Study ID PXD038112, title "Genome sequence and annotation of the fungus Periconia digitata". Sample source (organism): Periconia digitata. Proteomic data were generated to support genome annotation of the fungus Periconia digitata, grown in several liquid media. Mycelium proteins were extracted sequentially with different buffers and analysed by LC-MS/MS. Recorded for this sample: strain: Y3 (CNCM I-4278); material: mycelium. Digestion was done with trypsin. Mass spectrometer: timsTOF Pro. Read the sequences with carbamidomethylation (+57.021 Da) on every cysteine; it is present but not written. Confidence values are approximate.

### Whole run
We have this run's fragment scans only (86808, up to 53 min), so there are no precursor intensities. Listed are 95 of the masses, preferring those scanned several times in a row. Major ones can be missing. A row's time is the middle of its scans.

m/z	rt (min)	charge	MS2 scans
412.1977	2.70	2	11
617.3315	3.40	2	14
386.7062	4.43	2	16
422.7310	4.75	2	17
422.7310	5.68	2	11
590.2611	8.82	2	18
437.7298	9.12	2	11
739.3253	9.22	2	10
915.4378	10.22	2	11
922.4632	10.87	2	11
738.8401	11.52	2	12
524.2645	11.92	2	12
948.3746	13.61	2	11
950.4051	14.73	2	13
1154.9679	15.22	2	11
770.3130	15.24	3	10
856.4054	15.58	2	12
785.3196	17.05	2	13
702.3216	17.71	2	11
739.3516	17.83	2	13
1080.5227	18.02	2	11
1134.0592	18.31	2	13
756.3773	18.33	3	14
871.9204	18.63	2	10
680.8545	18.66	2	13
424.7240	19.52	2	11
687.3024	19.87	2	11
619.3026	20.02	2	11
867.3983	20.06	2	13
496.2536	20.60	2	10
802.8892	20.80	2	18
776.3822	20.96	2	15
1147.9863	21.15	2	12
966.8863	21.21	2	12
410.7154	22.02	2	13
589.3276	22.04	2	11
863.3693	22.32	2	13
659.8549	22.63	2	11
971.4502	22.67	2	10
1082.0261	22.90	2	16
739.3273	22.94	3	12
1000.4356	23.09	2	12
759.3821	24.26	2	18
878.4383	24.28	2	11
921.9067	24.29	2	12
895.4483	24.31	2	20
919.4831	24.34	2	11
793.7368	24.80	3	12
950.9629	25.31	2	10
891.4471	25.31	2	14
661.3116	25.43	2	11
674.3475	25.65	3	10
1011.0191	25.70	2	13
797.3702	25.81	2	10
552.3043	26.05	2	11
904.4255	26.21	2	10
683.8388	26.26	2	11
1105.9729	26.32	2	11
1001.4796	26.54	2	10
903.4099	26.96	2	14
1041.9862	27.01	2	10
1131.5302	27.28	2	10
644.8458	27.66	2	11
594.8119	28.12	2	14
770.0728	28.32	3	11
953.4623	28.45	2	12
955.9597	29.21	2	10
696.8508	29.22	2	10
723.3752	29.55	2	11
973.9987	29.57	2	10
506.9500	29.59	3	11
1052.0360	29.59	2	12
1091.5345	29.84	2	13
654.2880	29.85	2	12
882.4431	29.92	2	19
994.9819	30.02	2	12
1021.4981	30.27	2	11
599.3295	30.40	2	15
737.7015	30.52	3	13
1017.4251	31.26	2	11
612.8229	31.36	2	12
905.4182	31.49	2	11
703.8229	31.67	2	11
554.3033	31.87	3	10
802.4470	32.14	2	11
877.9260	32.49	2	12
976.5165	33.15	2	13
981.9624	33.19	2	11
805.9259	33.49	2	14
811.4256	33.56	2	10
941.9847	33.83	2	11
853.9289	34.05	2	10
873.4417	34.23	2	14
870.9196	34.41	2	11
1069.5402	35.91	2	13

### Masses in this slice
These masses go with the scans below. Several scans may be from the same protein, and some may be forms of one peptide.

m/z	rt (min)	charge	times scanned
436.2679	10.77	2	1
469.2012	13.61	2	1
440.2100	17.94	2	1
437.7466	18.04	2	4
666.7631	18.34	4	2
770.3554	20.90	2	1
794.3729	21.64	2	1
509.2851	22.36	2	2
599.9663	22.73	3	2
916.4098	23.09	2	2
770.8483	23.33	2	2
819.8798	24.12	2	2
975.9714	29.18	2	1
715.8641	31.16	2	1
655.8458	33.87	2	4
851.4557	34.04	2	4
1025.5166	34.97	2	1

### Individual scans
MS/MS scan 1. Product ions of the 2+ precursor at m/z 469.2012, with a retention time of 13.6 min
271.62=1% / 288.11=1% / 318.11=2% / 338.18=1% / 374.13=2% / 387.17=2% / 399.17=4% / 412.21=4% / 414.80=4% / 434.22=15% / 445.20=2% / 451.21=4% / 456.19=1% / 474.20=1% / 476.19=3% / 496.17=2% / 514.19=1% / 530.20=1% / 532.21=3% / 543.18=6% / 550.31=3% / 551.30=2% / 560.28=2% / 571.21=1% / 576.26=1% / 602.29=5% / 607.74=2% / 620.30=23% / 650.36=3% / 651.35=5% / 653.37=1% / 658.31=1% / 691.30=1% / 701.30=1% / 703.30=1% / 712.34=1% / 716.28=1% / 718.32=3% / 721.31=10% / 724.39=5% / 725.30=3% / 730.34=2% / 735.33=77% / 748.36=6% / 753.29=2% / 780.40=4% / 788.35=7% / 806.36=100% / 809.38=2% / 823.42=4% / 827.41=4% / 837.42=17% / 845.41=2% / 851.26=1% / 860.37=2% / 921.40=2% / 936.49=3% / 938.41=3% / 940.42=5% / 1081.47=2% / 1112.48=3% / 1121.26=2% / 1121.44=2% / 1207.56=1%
Likeliest peptide: MADWTEGK - 80% or something else - 20%
Protein: Eukaryotic translation initiation factor 3 subunit D (PDIGIT_LOCUS5193, A0A9W4UB76), if the peptide is right
Peak assignments:
434.22	y4
474.20	int ADWT
532.21	int DWTE
602.29	y5-H2O
620.30	y5
716.28	b6-H2O
735.33	y6
788.35	y7-H2O
806.36	y7

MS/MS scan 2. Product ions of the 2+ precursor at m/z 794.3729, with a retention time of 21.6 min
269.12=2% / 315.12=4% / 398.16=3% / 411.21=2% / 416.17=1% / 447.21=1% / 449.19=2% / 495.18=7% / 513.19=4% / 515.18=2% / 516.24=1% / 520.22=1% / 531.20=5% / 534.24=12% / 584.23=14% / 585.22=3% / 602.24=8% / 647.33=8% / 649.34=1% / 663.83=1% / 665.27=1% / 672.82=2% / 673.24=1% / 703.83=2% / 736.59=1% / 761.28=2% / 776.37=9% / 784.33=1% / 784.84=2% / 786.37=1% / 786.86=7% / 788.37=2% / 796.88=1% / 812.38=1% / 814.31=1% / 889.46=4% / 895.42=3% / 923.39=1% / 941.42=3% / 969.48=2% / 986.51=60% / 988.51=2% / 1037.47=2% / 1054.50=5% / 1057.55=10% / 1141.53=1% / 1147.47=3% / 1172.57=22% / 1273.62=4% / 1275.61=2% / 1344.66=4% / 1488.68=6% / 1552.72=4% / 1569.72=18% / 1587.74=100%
Likeliest peptide: ENATDAPLEISEGNK - 99%
Protein: Eukaryotic translation initiation factor 3 subunit D (PDIGIT_LOCUS5193, A0A9W4UB76)
Peak assignments:
398.16	b4-H2O
416.17	b4
447.21	y4
513.19	b5-H2O
516.24	y5-H2O
531.20	b5
534.24	y5
584.23	b6-H2O
585.22	b6-NH3
602.24	b6
647.33	y6
663.83	y13-H2O²⁺
672.82	y13²⁺
776.37	y7
812.38	b8
889.46	y8
923.39	b9-H2O
941.42	b9
969.48	y9-NH3
986.51	y9
1037.47	b10-NH3
1054.50	b10
1057.55	y10
1141.53	b11
1172.57	y11
1273.62	y12
1344.66	y13
1587.74	precursor

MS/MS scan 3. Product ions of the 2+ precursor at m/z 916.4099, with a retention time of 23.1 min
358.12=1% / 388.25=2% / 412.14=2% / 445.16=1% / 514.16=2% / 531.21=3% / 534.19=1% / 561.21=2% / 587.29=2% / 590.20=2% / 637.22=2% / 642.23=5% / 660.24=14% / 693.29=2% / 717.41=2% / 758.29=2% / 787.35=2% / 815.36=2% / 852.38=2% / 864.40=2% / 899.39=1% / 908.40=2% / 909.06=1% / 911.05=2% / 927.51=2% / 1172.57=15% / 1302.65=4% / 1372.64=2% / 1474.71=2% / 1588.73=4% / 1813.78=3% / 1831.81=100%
Likeliest peptide: GADDTAEPDEGGLSELQK - 90%
Protein: Histone chaperone RTT106/FACT complex subunit SPT16-like middle domain-containing protein (PDIGIT_LOCUS11440, A0A9W4UPA3)
Peak assignments:
388.25	y3
531.21	b6
587.29	y5-NH3
642.23	b7-H2O
660.24	b7
717.41	y6
852.38	y16²⁺
1172.57	y11
1372.64	y13
1588.73	y15
1831.81	precursor

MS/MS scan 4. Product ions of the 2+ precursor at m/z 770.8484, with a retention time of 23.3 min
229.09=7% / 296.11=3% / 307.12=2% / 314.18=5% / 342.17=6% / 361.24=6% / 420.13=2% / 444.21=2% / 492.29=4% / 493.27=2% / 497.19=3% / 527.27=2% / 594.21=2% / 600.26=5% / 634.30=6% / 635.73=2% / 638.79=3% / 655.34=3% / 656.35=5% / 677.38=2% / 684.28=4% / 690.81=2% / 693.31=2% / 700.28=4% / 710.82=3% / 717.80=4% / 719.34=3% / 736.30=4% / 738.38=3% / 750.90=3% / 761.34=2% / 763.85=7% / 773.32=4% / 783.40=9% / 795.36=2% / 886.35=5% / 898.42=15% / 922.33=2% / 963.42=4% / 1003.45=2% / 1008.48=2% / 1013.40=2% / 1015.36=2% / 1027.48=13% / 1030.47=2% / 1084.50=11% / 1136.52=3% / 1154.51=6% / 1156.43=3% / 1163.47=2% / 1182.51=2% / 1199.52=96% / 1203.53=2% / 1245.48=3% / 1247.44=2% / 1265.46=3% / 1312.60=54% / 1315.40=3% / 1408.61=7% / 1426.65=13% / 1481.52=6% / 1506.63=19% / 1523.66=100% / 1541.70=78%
Likeliest peptide: NNIN(deam)GEDQYMTIK - 99%
Protein: Eukaryotic translation initiation factor 3 subunit D (PDIGIT_LOCUS5193, A0A9W4UB76)
Peak assignments:
314.18	a3
342.17	b3
361.24	y3
492.29	y4
497.19	b5-NH3
600.26	y10²⁺
655.34	y5
783.40	y6
886.35	b8
898.42	y7
1027.48	y8
1084.50	y9
1182.51	y10-NH3
1199.52	y10
1312.60	y11
1426.65	y12

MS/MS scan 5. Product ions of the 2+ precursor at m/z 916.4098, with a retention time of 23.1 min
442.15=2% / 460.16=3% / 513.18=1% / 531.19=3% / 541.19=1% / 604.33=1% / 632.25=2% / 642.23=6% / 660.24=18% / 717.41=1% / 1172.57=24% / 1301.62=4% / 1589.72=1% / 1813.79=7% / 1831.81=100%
The same precursor as scan 3 and at about the same time. The peaks in common include that scan's b7, y6 and y11.
Likeliest peptide: GADDTAEPDEGGLSELQK - 90%
Protein: Histone chaperone RTT106/FACT complex subunit SPT16-like middle domain-containing protein (PDIGIT_LOCUS11440, A0A9W4UPA3)
Peak assignments:
460.16	b5
604.33	y5
632.25	a7
642.23	b7-H2O
660.24	b7
717.41	y6
1172.57	y11
1301.62	y12
1831.81	precursor

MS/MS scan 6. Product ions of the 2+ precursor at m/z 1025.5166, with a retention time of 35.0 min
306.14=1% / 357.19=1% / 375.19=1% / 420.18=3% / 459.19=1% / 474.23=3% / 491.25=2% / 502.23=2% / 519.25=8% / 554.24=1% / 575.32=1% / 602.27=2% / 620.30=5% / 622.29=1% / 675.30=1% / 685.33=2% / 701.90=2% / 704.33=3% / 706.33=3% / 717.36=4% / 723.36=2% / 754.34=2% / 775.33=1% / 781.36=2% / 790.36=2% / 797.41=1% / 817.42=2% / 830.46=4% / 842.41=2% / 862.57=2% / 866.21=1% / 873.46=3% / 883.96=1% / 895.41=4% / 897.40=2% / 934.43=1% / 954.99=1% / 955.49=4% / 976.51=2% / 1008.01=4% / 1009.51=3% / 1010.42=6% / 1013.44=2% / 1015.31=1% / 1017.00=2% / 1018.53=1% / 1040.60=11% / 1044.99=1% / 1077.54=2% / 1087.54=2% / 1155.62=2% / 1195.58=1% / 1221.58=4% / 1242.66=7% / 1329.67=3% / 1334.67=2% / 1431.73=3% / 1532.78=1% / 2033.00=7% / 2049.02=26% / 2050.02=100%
Likeliest peptide: AAYNVTTSSDPILQELAEK - 99%
Protein: Eukaryotic translation initiation factor 3 subunit D (PDIGIT_LOCUS5193, A0A9W4UB76)
Peak assignments:
306.14	b3
420.18	b4
502.23	b5-NH3
519.25	b5
620.30	b6
704.33	b7-NH3
790.36	b8-H2O
830.46	y7
895.41	b9
1010.42	b10
1017.00	precursor-NH3²⁺
1040.60	y9
1155.62	y10
1242.66	y11
1329.67	y12
2050.02	precursor

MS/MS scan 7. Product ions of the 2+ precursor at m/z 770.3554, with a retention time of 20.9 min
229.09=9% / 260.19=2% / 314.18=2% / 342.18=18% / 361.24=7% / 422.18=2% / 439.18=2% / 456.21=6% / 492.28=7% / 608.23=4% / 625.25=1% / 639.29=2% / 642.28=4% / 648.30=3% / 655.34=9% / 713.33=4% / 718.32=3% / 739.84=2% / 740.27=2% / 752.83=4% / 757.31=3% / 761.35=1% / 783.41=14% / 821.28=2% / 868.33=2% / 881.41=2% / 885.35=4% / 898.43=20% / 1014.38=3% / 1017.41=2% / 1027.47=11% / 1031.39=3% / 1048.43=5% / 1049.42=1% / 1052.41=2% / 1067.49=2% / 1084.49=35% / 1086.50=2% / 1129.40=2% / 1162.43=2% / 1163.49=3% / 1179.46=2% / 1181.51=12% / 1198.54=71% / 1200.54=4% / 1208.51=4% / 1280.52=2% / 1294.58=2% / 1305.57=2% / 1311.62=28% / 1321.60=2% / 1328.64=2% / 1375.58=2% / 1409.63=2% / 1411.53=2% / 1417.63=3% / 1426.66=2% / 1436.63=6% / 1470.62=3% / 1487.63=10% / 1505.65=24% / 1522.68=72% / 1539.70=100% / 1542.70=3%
Against scan 4, the neutral mass is about 0.99 Da lighter. Shared peaks include that scan's b3, y3, y5, y6, y7, y8 and y9. Moved by the same mass: scan 4's y10 to 1198.54, y11 to 1311.62.
Likeliest peptide: NNINGEDQYMTIK - 99%
Protein: Eukaryotic translation initiation factor 3 subunit D (PDIGIT_LOCUS5193, A0A9W4UB76)
Peak assignments:
229.09	b2
314.18	a3
342.18	b3
361.24	y3
439.18	b4-NH3
456.21	b4
492.28	y4
625.25	b6-NH3
642.28	b6
655.34	y5
713.33	y12²⁺
740.27	b7-NH3
757.31	b7
761.35	precursor-H2O²⁺
783.41	y6
868.33	b8-NH3
881.41	y7-NH3
898.43	y7
1027.47	y8
1031.39	b9-NH3
1048.43	b9
1067.49	y9-NH3
1084.49	y9
1162.43	b10-NH3
1179.46	b10
1181.51	y10-NH3
1198.54	y10
1280.52	b11
1294.58	y11-NH3
1311.62	y11
1375.58	b12-H2O
1539.70	precursor

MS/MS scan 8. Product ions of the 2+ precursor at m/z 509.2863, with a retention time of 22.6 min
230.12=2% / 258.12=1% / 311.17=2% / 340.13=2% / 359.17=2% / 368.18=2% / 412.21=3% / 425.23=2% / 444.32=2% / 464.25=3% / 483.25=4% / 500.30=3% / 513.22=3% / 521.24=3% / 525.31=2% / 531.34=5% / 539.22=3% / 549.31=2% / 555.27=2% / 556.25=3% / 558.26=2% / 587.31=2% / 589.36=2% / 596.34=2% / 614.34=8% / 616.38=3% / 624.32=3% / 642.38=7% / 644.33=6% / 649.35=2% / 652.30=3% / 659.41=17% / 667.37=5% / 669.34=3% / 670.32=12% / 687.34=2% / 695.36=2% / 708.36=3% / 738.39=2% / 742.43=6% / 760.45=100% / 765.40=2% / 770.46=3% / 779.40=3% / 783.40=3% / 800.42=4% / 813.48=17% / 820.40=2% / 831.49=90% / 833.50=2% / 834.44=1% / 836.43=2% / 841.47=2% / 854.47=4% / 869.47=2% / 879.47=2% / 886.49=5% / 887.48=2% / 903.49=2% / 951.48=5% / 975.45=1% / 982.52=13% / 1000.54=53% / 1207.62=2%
Likeliest peptide: WATQSILAK - 99%
Protein: Eukaryotic translation initiation factor 3 subunit D (PDIGIT_LOCUS5193, A0A9W4UB76)
Peak assignments:
230.12	a2
258.12	b2
359.17	b3
444.32	y4
531.34	y5
556.25	b5-H2O
642.38	y6-NH3
659.41	y6
669.34	b6-H2O
670.32	b6-NH3
687.34	b6
742.43	y7-H2O
760.45	y7
783.40	b7-NH3
800.42	b7
813.48	y8-H2O
831.49	y8

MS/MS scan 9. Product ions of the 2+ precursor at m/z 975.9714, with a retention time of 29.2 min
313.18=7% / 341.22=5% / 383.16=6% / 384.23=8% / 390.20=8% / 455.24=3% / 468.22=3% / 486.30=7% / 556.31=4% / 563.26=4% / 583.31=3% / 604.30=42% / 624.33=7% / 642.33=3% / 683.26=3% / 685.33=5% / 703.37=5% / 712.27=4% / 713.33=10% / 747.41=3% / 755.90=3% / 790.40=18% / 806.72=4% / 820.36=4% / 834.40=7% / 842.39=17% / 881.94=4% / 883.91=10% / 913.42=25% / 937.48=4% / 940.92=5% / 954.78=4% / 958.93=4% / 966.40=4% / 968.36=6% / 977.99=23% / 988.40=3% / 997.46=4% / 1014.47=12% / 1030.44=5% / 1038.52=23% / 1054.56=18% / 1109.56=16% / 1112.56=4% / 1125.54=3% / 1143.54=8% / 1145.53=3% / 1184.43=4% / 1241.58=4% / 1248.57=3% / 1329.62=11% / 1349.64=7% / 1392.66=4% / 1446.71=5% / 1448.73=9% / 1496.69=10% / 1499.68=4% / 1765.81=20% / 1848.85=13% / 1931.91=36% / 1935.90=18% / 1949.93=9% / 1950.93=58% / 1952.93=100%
Likeliest peptide: AIQAAEEEATFSVVDNTR - 99%
Protein: Eukaryotic translation initiation factor 3 subunit D (PDIGIT_LOCUS5193, A0A9W4UB76)
Peak assignments:
313.18	b3
384.23	b4
604.30	y5
703.37	y6
713.33	b7
790.40	y7
842.39	b8
883.91	y16²⁺
913.42	b9
937.48	y8
997.46	b10-NH3
1014.47	b10
1038.52	y9
1109.56	y10
1143.54	b11-H2O
1248.57	b12
1329.62	b13-H2O
1349.64	y12-H2O
1446.71	b14
1496.69	y13
1950.93	precursor

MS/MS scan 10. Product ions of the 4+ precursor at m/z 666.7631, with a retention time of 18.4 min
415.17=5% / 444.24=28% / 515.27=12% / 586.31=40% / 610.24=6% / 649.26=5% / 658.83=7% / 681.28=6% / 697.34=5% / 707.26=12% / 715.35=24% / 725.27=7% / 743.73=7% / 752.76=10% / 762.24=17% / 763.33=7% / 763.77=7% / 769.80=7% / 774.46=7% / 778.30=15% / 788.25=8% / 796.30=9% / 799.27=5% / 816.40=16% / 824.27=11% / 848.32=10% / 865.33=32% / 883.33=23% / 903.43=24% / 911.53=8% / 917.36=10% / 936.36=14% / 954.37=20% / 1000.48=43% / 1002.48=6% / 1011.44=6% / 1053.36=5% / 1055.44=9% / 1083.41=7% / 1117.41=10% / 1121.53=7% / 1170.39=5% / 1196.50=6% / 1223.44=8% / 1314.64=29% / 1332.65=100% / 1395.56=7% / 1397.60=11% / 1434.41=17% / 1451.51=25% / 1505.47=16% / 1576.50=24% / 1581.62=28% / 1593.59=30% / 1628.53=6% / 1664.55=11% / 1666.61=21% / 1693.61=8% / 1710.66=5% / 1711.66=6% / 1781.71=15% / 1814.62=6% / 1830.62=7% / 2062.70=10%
Likeliest peptide: unidentified

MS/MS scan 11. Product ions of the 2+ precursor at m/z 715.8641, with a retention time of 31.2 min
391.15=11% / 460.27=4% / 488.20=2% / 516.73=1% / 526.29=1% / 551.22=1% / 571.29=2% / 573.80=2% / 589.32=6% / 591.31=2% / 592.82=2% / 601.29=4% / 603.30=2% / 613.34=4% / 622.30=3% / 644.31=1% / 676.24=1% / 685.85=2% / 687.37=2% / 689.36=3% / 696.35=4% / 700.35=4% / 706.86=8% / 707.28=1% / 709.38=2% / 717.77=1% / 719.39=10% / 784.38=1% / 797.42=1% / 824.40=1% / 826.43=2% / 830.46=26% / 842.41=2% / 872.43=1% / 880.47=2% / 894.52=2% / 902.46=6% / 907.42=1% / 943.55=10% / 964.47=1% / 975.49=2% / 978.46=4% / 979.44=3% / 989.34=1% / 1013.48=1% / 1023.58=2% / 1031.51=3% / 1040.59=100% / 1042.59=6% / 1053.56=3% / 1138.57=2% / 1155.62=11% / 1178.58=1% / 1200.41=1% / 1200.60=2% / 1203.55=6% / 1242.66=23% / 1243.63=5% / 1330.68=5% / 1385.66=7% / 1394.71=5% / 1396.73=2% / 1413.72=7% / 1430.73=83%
Compared with scan 6, this peptide measures about 619.30 Da lighter. Shared peaks include that scan's y7, y9, y10 and y11.
Likeliest peptide: TSSDPILQELAEK - 99%
Protein: Eukaryotic translation initiation factor 3 subunit D (PDIGIT_LOCUS5193, A0A9W4UB76)
Peak assignments:
391.15	b4
460.27	y4
488.20	b5
589.32	y5
601.29	b6
696.35	b7-H2O
700.35	y6-NH3
706.86	precursor-H2O²⁺
824.40	b8-H2O
830.46	y7
842.41	b8
943.55	y8
1023.58	y9-NH3
1040.59	y9
1138.57	b11-NH3
1155.62	y10
1242.66	y11
1430.73	precursor

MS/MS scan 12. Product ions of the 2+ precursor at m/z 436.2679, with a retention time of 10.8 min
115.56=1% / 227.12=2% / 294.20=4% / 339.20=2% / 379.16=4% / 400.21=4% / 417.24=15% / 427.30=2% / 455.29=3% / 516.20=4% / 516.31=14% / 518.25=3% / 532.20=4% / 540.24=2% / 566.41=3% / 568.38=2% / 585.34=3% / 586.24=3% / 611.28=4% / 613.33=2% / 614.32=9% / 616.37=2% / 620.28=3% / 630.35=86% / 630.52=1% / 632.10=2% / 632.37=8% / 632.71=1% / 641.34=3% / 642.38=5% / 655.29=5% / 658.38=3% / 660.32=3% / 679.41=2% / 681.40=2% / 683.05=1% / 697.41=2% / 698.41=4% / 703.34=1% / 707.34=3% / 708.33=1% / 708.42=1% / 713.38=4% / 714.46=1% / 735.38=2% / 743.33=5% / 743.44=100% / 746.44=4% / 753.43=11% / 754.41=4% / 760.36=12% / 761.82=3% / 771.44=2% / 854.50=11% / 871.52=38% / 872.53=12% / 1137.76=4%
Likeliest peptide: KLNVLER - 99%
Protein: Eukaryotic translation initiation factor 3 subunit D (PDIGIT_LOCUS5193, A0A9W4UB76)
Peak assignments:
339.20	b3-NH3
400.21	y3-NH3
417.24	y3
427.30	a4
455.29	b4
516.31	y4
568.38	b5
613.33	y5-NH3
630.35	y5
679.41	b6-H2O
697.41	b6
743.44	y6

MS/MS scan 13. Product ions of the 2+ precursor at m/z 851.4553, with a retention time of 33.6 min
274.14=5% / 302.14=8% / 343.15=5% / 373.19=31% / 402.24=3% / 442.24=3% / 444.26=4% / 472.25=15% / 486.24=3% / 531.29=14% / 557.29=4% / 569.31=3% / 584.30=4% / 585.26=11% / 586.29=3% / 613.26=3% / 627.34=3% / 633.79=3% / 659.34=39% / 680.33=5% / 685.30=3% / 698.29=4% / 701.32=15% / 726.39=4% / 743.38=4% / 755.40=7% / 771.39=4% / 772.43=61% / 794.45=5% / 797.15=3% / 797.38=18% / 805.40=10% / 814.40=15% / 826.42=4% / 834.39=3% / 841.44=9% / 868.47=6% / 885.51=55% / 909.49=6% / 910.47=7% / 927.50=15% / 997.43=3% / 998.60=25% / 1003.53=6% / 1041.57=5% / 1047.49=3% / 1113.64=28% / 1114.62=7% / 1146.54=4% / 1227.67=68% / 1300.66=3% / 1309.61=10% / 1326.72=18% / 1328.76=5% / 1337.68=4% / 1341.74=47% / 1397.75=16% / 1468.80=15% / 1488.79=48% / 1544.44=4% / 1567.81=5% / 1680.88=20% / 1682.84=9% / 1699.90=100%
Likeliest peptide: NVFPLQVVNESQSLK - 50% or something else - 50%
Protein: Eukaryotic translation initiation factor 3 subunit D (PDIGIT_LOCUS5193, A0A9W4UB76), if the peptide is right
Peak assignments:
557.29	y10-H2O²⁺
805.40	y7
1003.53	y9
1227.67	y11-NH3
1337.68	b12-H2O
1341.74	y12
1488.79	y13

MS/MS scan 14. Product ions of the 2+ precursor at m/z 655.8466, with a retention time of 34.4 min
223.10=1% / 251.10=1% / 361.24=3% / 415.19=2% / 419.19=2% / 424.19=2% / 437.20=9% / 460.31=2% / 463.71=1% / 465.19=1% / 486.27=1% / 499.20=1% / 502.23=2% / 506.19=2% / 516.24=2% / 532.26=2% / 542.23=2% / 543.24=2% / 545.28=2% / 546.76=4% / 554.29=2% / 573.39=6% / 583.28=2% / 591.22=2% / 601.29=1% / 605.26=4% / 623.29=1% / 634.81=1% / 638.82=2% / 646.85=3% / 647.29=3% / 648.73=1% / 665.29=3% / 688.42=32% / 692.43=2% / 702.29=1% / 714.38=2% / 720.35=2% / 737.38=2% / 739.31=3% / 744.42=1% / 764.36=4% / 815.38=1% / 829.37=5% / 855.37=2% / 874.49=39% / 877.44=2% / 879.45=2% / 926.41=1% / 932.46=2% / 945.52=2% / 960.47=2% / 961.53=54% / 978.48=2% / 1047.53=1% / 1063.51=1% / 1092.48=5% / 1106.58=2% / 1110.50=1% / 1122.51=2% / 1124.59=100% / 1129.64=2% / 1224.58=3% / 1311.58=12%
Likeliest peptide: SVYSWDLVITK - 99%
Protein: Eukaryotic translation initiation factor 3 subunit D (PDIGIT_LOCUS5193, A0A9W4UB76)
Peak assignments:
251.10	int YS
361.24	y3
415.19	int WDL
419.19	b4-H2O
437.20	b4
460.31	y4
502.23	int SWDL
554.29	y9-NH3²⁺
573.39	y5
605.26	b5-H2O
623.29	b5
646.85	precursor-H2O²⁺
688.42	y6
874.49	y7
932.46	b8-H2O
961.53	y8
1106.58	y9-H2O
1124.59	y9

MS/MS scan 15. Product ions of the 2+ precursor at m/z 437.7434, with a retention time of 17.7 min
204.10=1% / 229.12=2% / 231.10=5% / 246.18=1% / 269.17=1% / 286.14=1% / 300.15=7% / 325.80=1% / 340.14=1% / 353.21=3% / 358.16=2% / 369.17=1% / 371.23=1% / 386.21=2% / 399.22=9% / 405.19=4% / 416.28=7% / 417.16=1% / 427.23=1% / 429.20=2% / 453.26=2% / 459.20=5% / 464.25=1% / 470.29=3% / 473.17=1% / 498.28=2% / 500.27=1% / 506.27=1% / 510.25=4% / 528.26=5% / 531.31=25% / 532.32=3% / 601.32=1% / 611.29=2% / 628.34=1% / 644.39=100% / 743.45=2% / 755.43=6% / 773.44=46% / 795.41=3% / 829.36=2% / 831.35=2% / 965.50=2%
Likeliest peptide: TELDAVVK - 99%
Protein: Eukaryotic translation initiation factor 3 subunit D (PDIGIT_LOCUS5193, A0A9W4UB76)
Peak assignments:
229.12	int LD
231.10	b2
246.18	y2
286.14	int DAV
399.22	int LDAV
416.28	y4
459.20	b4
531.31	y5
611.29	b6-H2O
644.39	y6
755.43	y7-H2O
773.44	y7

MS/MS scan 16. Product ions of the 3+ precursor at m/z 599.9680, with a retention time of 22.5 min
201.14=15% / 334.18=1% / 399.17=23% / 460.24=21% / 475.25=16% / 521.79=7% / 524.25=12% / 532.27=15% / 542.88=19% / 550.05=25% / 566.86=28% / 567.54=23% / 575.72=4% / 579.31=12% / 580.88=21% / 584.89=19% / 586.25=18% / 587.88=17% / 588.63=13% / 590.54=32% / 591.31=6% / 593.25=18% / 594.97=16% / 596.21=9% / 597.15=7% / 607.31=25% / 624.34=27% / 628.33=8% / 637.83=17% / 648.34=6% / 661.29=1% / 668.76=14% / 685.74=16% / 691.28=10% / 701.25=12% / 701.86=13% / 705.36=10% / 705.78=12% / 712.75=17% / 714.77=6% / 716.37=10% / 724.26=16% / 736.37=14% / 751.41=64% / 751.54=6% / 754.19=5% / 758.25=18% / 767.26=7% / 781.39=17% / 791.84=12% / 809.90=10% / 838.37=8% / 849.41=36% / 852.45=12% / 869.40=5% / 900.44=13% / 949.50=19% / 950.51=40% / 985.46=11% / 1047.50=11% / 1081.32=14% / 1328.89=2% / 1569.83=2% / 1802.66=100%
Likeliest peptide: VHAAIDQNPTQSTLFR - 80% or something else - 20%
Protein: Histone chaperone RTT106/FACT complex subunit SPT16-like middle domain-containing protein (PDIGIT_LOCUS11440, A0A9W4UPA3), if the peptide is right
Peak assignments:
475.25	y8²⁺
524.25	b10²⁺
532.27	y9²⁺
607.31	b6
628.33	int PTQSTL
701.86	y12-NH3²⁺
751.41	y6
781.39	y14²⁺
849.41	b8
852.45	y7
949.50	y8
1047.50	b10

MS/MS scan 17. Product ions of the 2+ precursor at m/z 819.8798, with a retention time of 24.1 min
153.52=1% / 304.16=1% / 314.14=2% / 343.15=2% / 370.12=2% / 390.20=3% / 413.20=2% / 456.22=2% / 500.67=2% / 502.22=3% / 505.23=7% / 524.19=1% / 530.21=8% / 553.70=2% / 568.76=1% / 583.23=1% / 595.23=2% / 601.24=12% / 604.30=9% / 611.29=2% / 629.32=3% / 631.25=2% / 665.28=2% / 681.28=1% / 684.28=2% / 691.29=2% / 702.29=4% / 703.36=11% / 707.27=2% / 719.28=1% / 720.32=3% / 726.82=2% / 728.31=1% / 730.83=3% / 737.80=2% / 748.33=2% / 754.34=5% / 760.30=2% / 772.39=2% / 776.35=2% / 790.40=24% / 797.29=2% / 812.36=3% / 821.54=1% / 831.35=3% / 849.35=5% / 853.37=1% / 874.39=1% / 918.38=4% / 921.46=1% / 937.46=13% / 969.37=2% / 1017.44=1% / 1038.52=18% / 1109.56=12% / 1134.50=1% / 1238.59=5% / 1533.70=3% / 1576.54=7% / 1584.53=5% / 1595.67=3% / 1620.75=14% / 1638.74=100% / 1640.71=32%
Relative to scan 9, the neutral mass is about 312.18 Da lighter. Shared peaks include scan 9's y5, y6, y7, y9 and y10. Shifted by that mass: scan 9's b8 to 530.21 (b5 here), b9 to 601.24 (b6 here), b10 to 702.29 (b7 here).
Likeliest peptide: AAEEEATFSVVDNTR - 99%
Protein: Eukaryotic translation initiation factor 3 subunit D (PDIGIT_LOCUS5193, A0A9W4UB76)
Peak assignments:
390.20	y3
505.23	y4
530.21	b5
583.23	b6-H2O
601.24	b6
604.30	y5
611.29	y11-NH3²⁺
684.28	b7-H2O
702.29	b7
703.36	y6
772.39	y7-H2O
790.40	y7
831.35	b8-H2O
849.35	b8
918.38	b9-H2O
937.46	y8
1017.44	b10-H2O
1038.52	y9
1109.56	y10
1238.59	y11
1638.74	precursor

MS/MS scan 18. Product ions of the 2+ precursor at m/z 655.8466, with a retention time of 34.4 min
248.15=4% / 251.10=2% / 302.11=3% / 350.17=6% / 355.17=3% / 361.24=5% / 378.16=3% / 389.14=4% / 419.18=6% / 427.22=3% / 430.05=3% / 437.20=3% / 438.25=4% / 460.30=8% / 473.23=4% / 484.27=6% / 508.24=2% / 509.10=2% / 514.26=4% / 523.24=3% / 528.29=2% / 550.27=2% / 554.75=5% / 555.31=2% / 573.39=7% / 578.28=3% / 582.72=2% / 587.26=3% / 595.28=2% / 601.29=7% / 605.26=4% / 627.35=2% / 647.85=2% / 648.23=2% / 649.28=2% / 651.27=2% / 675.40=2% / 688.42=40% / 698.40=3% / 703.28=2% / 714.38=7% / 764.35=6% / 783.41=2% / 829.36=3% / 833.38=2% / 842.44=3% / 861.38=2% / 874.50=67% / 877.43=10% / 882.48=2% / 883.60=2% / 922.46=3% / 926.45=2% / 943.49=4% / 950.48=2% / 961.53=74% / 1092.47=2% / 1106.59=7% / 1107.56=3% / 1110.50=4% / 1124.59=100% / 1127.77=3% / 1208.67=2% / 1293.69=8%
Same precursor as scan 14 and at about the same time. Recurring here: that scan's b4, y3, y4, y5, y6, y7, y8 and y9.
Likeliest peptide: SVYSWDLVITK - 99%
Protein: Eukaryotic translation initiation factor 3 subunit D (PDIGIT_LOCUS5193, A0A9W4UB76)
Peak assignments:
248.15	y2
251.10	int YS
350.17	b3
361.24	y3
389.14	int SWD
419.18	b4-H2O
437.20	b4
460.30	y4
514.26	int WDLV
573.39	y5
605.26	b5-H2O
688.42	y6
833.38	b7-H2O
874.50	y7
922.46	a8
950.48	b8
961.53	y8
1106.59	y9-H2O
1107.56	y9-NH3
1124.59	y9

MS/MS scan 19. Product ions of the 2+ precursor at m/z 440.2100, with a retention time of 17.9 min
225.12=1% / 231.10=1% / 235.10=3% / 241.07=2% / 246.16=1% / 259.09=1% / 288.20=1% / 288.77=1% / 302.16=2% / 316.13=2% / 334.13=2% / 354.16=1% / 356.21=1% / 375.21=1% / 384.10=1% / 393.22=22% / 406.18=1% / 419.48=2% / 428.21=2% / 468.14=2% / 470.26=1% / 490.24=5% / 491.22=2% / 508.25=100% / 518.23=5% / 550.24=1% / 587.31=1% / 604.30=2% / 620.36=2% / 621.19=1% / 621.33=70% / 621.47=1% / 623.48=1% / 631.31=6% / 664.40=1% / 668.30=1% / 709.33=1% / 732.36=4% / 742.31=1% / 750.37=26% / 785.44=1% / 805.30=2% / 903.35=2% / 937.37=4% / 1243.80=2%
Likeliest peptide: EEIDFAR - 99%
Protein: Eukaryotic translation initiation factor 3 subunit D (PDIGIT_LOCUS5193, A0A9W4UB76)
Peak assignments:
246.16	y2
259.09	b2
302.16	y5-H2O²⁺
354.16	b3-H2O
375.21	y3-H2O
393.22	y3
490.24	y4-H2O
491.22	y4-NH3
508.25	y4
604.30	y5-NH3
621.33	y5
732.36	y6-H2O
750.37	y6

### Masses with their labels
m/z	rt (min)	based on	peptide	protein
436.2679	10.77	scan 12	KLNVLER	Eukaryotic translation initiation factor 3 subunit D (A0A9W4UB76)
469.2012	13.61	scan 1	MADWTEGK (uncertain)	Eukaryotic translation initiation factor 3 subunit D (A0A9W4UB76), if the peptide is right
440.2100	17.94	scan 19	EEIDFAR	Eukaryotic translation initiation factor 3 subunit D (A0A9W4UB76)
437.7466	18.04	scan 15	TELDAVVK	Eukaryotic translation initiation factor 3 subunit D (A0A9W4UB76)
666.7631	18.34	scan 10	unknown	-
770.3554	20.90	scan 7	NNINGEDQYMTIK	Eukaryotic translation initiation factor 3 subunit D (A0A9W4UB76)
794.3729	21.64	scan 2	ENATDAPLEISEGNK	Eukaryotic translation initiation factor 3 subunit D (A0A9W4UB76)
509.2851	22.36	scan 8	WATQSILAK	Eukaryotic translation initiation factor 3 subunit D (A0A9W4UB76)
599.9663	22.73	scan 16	VHAAIDQNPTQSTLFR (uncertain)	Histone chaperone RTT106/FACT complex subunit SPT16-like middle domain-containing protein (A0A9W4UPA3), if the peptide is right
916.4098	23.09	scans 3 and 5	GADDTAEPDEGGLSELQK	Histone chaperone RTT106/FACT complex subunit SPT16-like middle domain-containing protein (A0A9W4UPA3)
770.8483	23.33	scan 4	NNIN(deam)GEDQYMTIK	Eukaryotic translation initiation factor 3 subunit D (A0A9W4UB76)
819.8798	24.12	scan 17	AAEEEATFSVVDNTR	Eukaryotic translation initiation factor 3 subunit D (A0A9W4UB76)
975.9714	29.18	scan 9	AIQAAEEEATFSVVDNTR	Eukaryotic translation initiation factor 3 subunit D (A0A9W4UB76)
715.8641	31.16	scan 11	TSSDPILQELAEK	Eukaryotic translation initiation factor 3 subunit D (A0A9W4UB76)
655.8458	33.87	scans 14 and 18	SVYSWDLVITK	Eukaryotic translation initiation factor 3 subunit D (A0A9W4UB76)
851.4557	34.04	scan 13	NVFPLQVVNESQSLK (uncertain)	Eukaryotic translation initiation factor 3 subunit D (A0A9W4UB76), if the peptide is right
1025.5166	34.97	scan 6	AAYNVTTSSDPILQELAEK	Eukaryotic translation initiation factor 3 subunit D (A0A9W4UB76)

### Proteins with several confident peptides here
- Scans 2, 4, 6, 7, 8, 9, 11, 12, 14, 15, 17, 18 and 19: 11 peptides of Eukaryotic translation initiation factor 3 subunit D (PDIGIT_LOCUS5193, A0A9W4UB76). These scans cover residues 139-156, 241-247, 286-311, 332-342, 364-378, 456-476 and 520-528 of its 628 residues. Scans 1 and 13 may belong here too.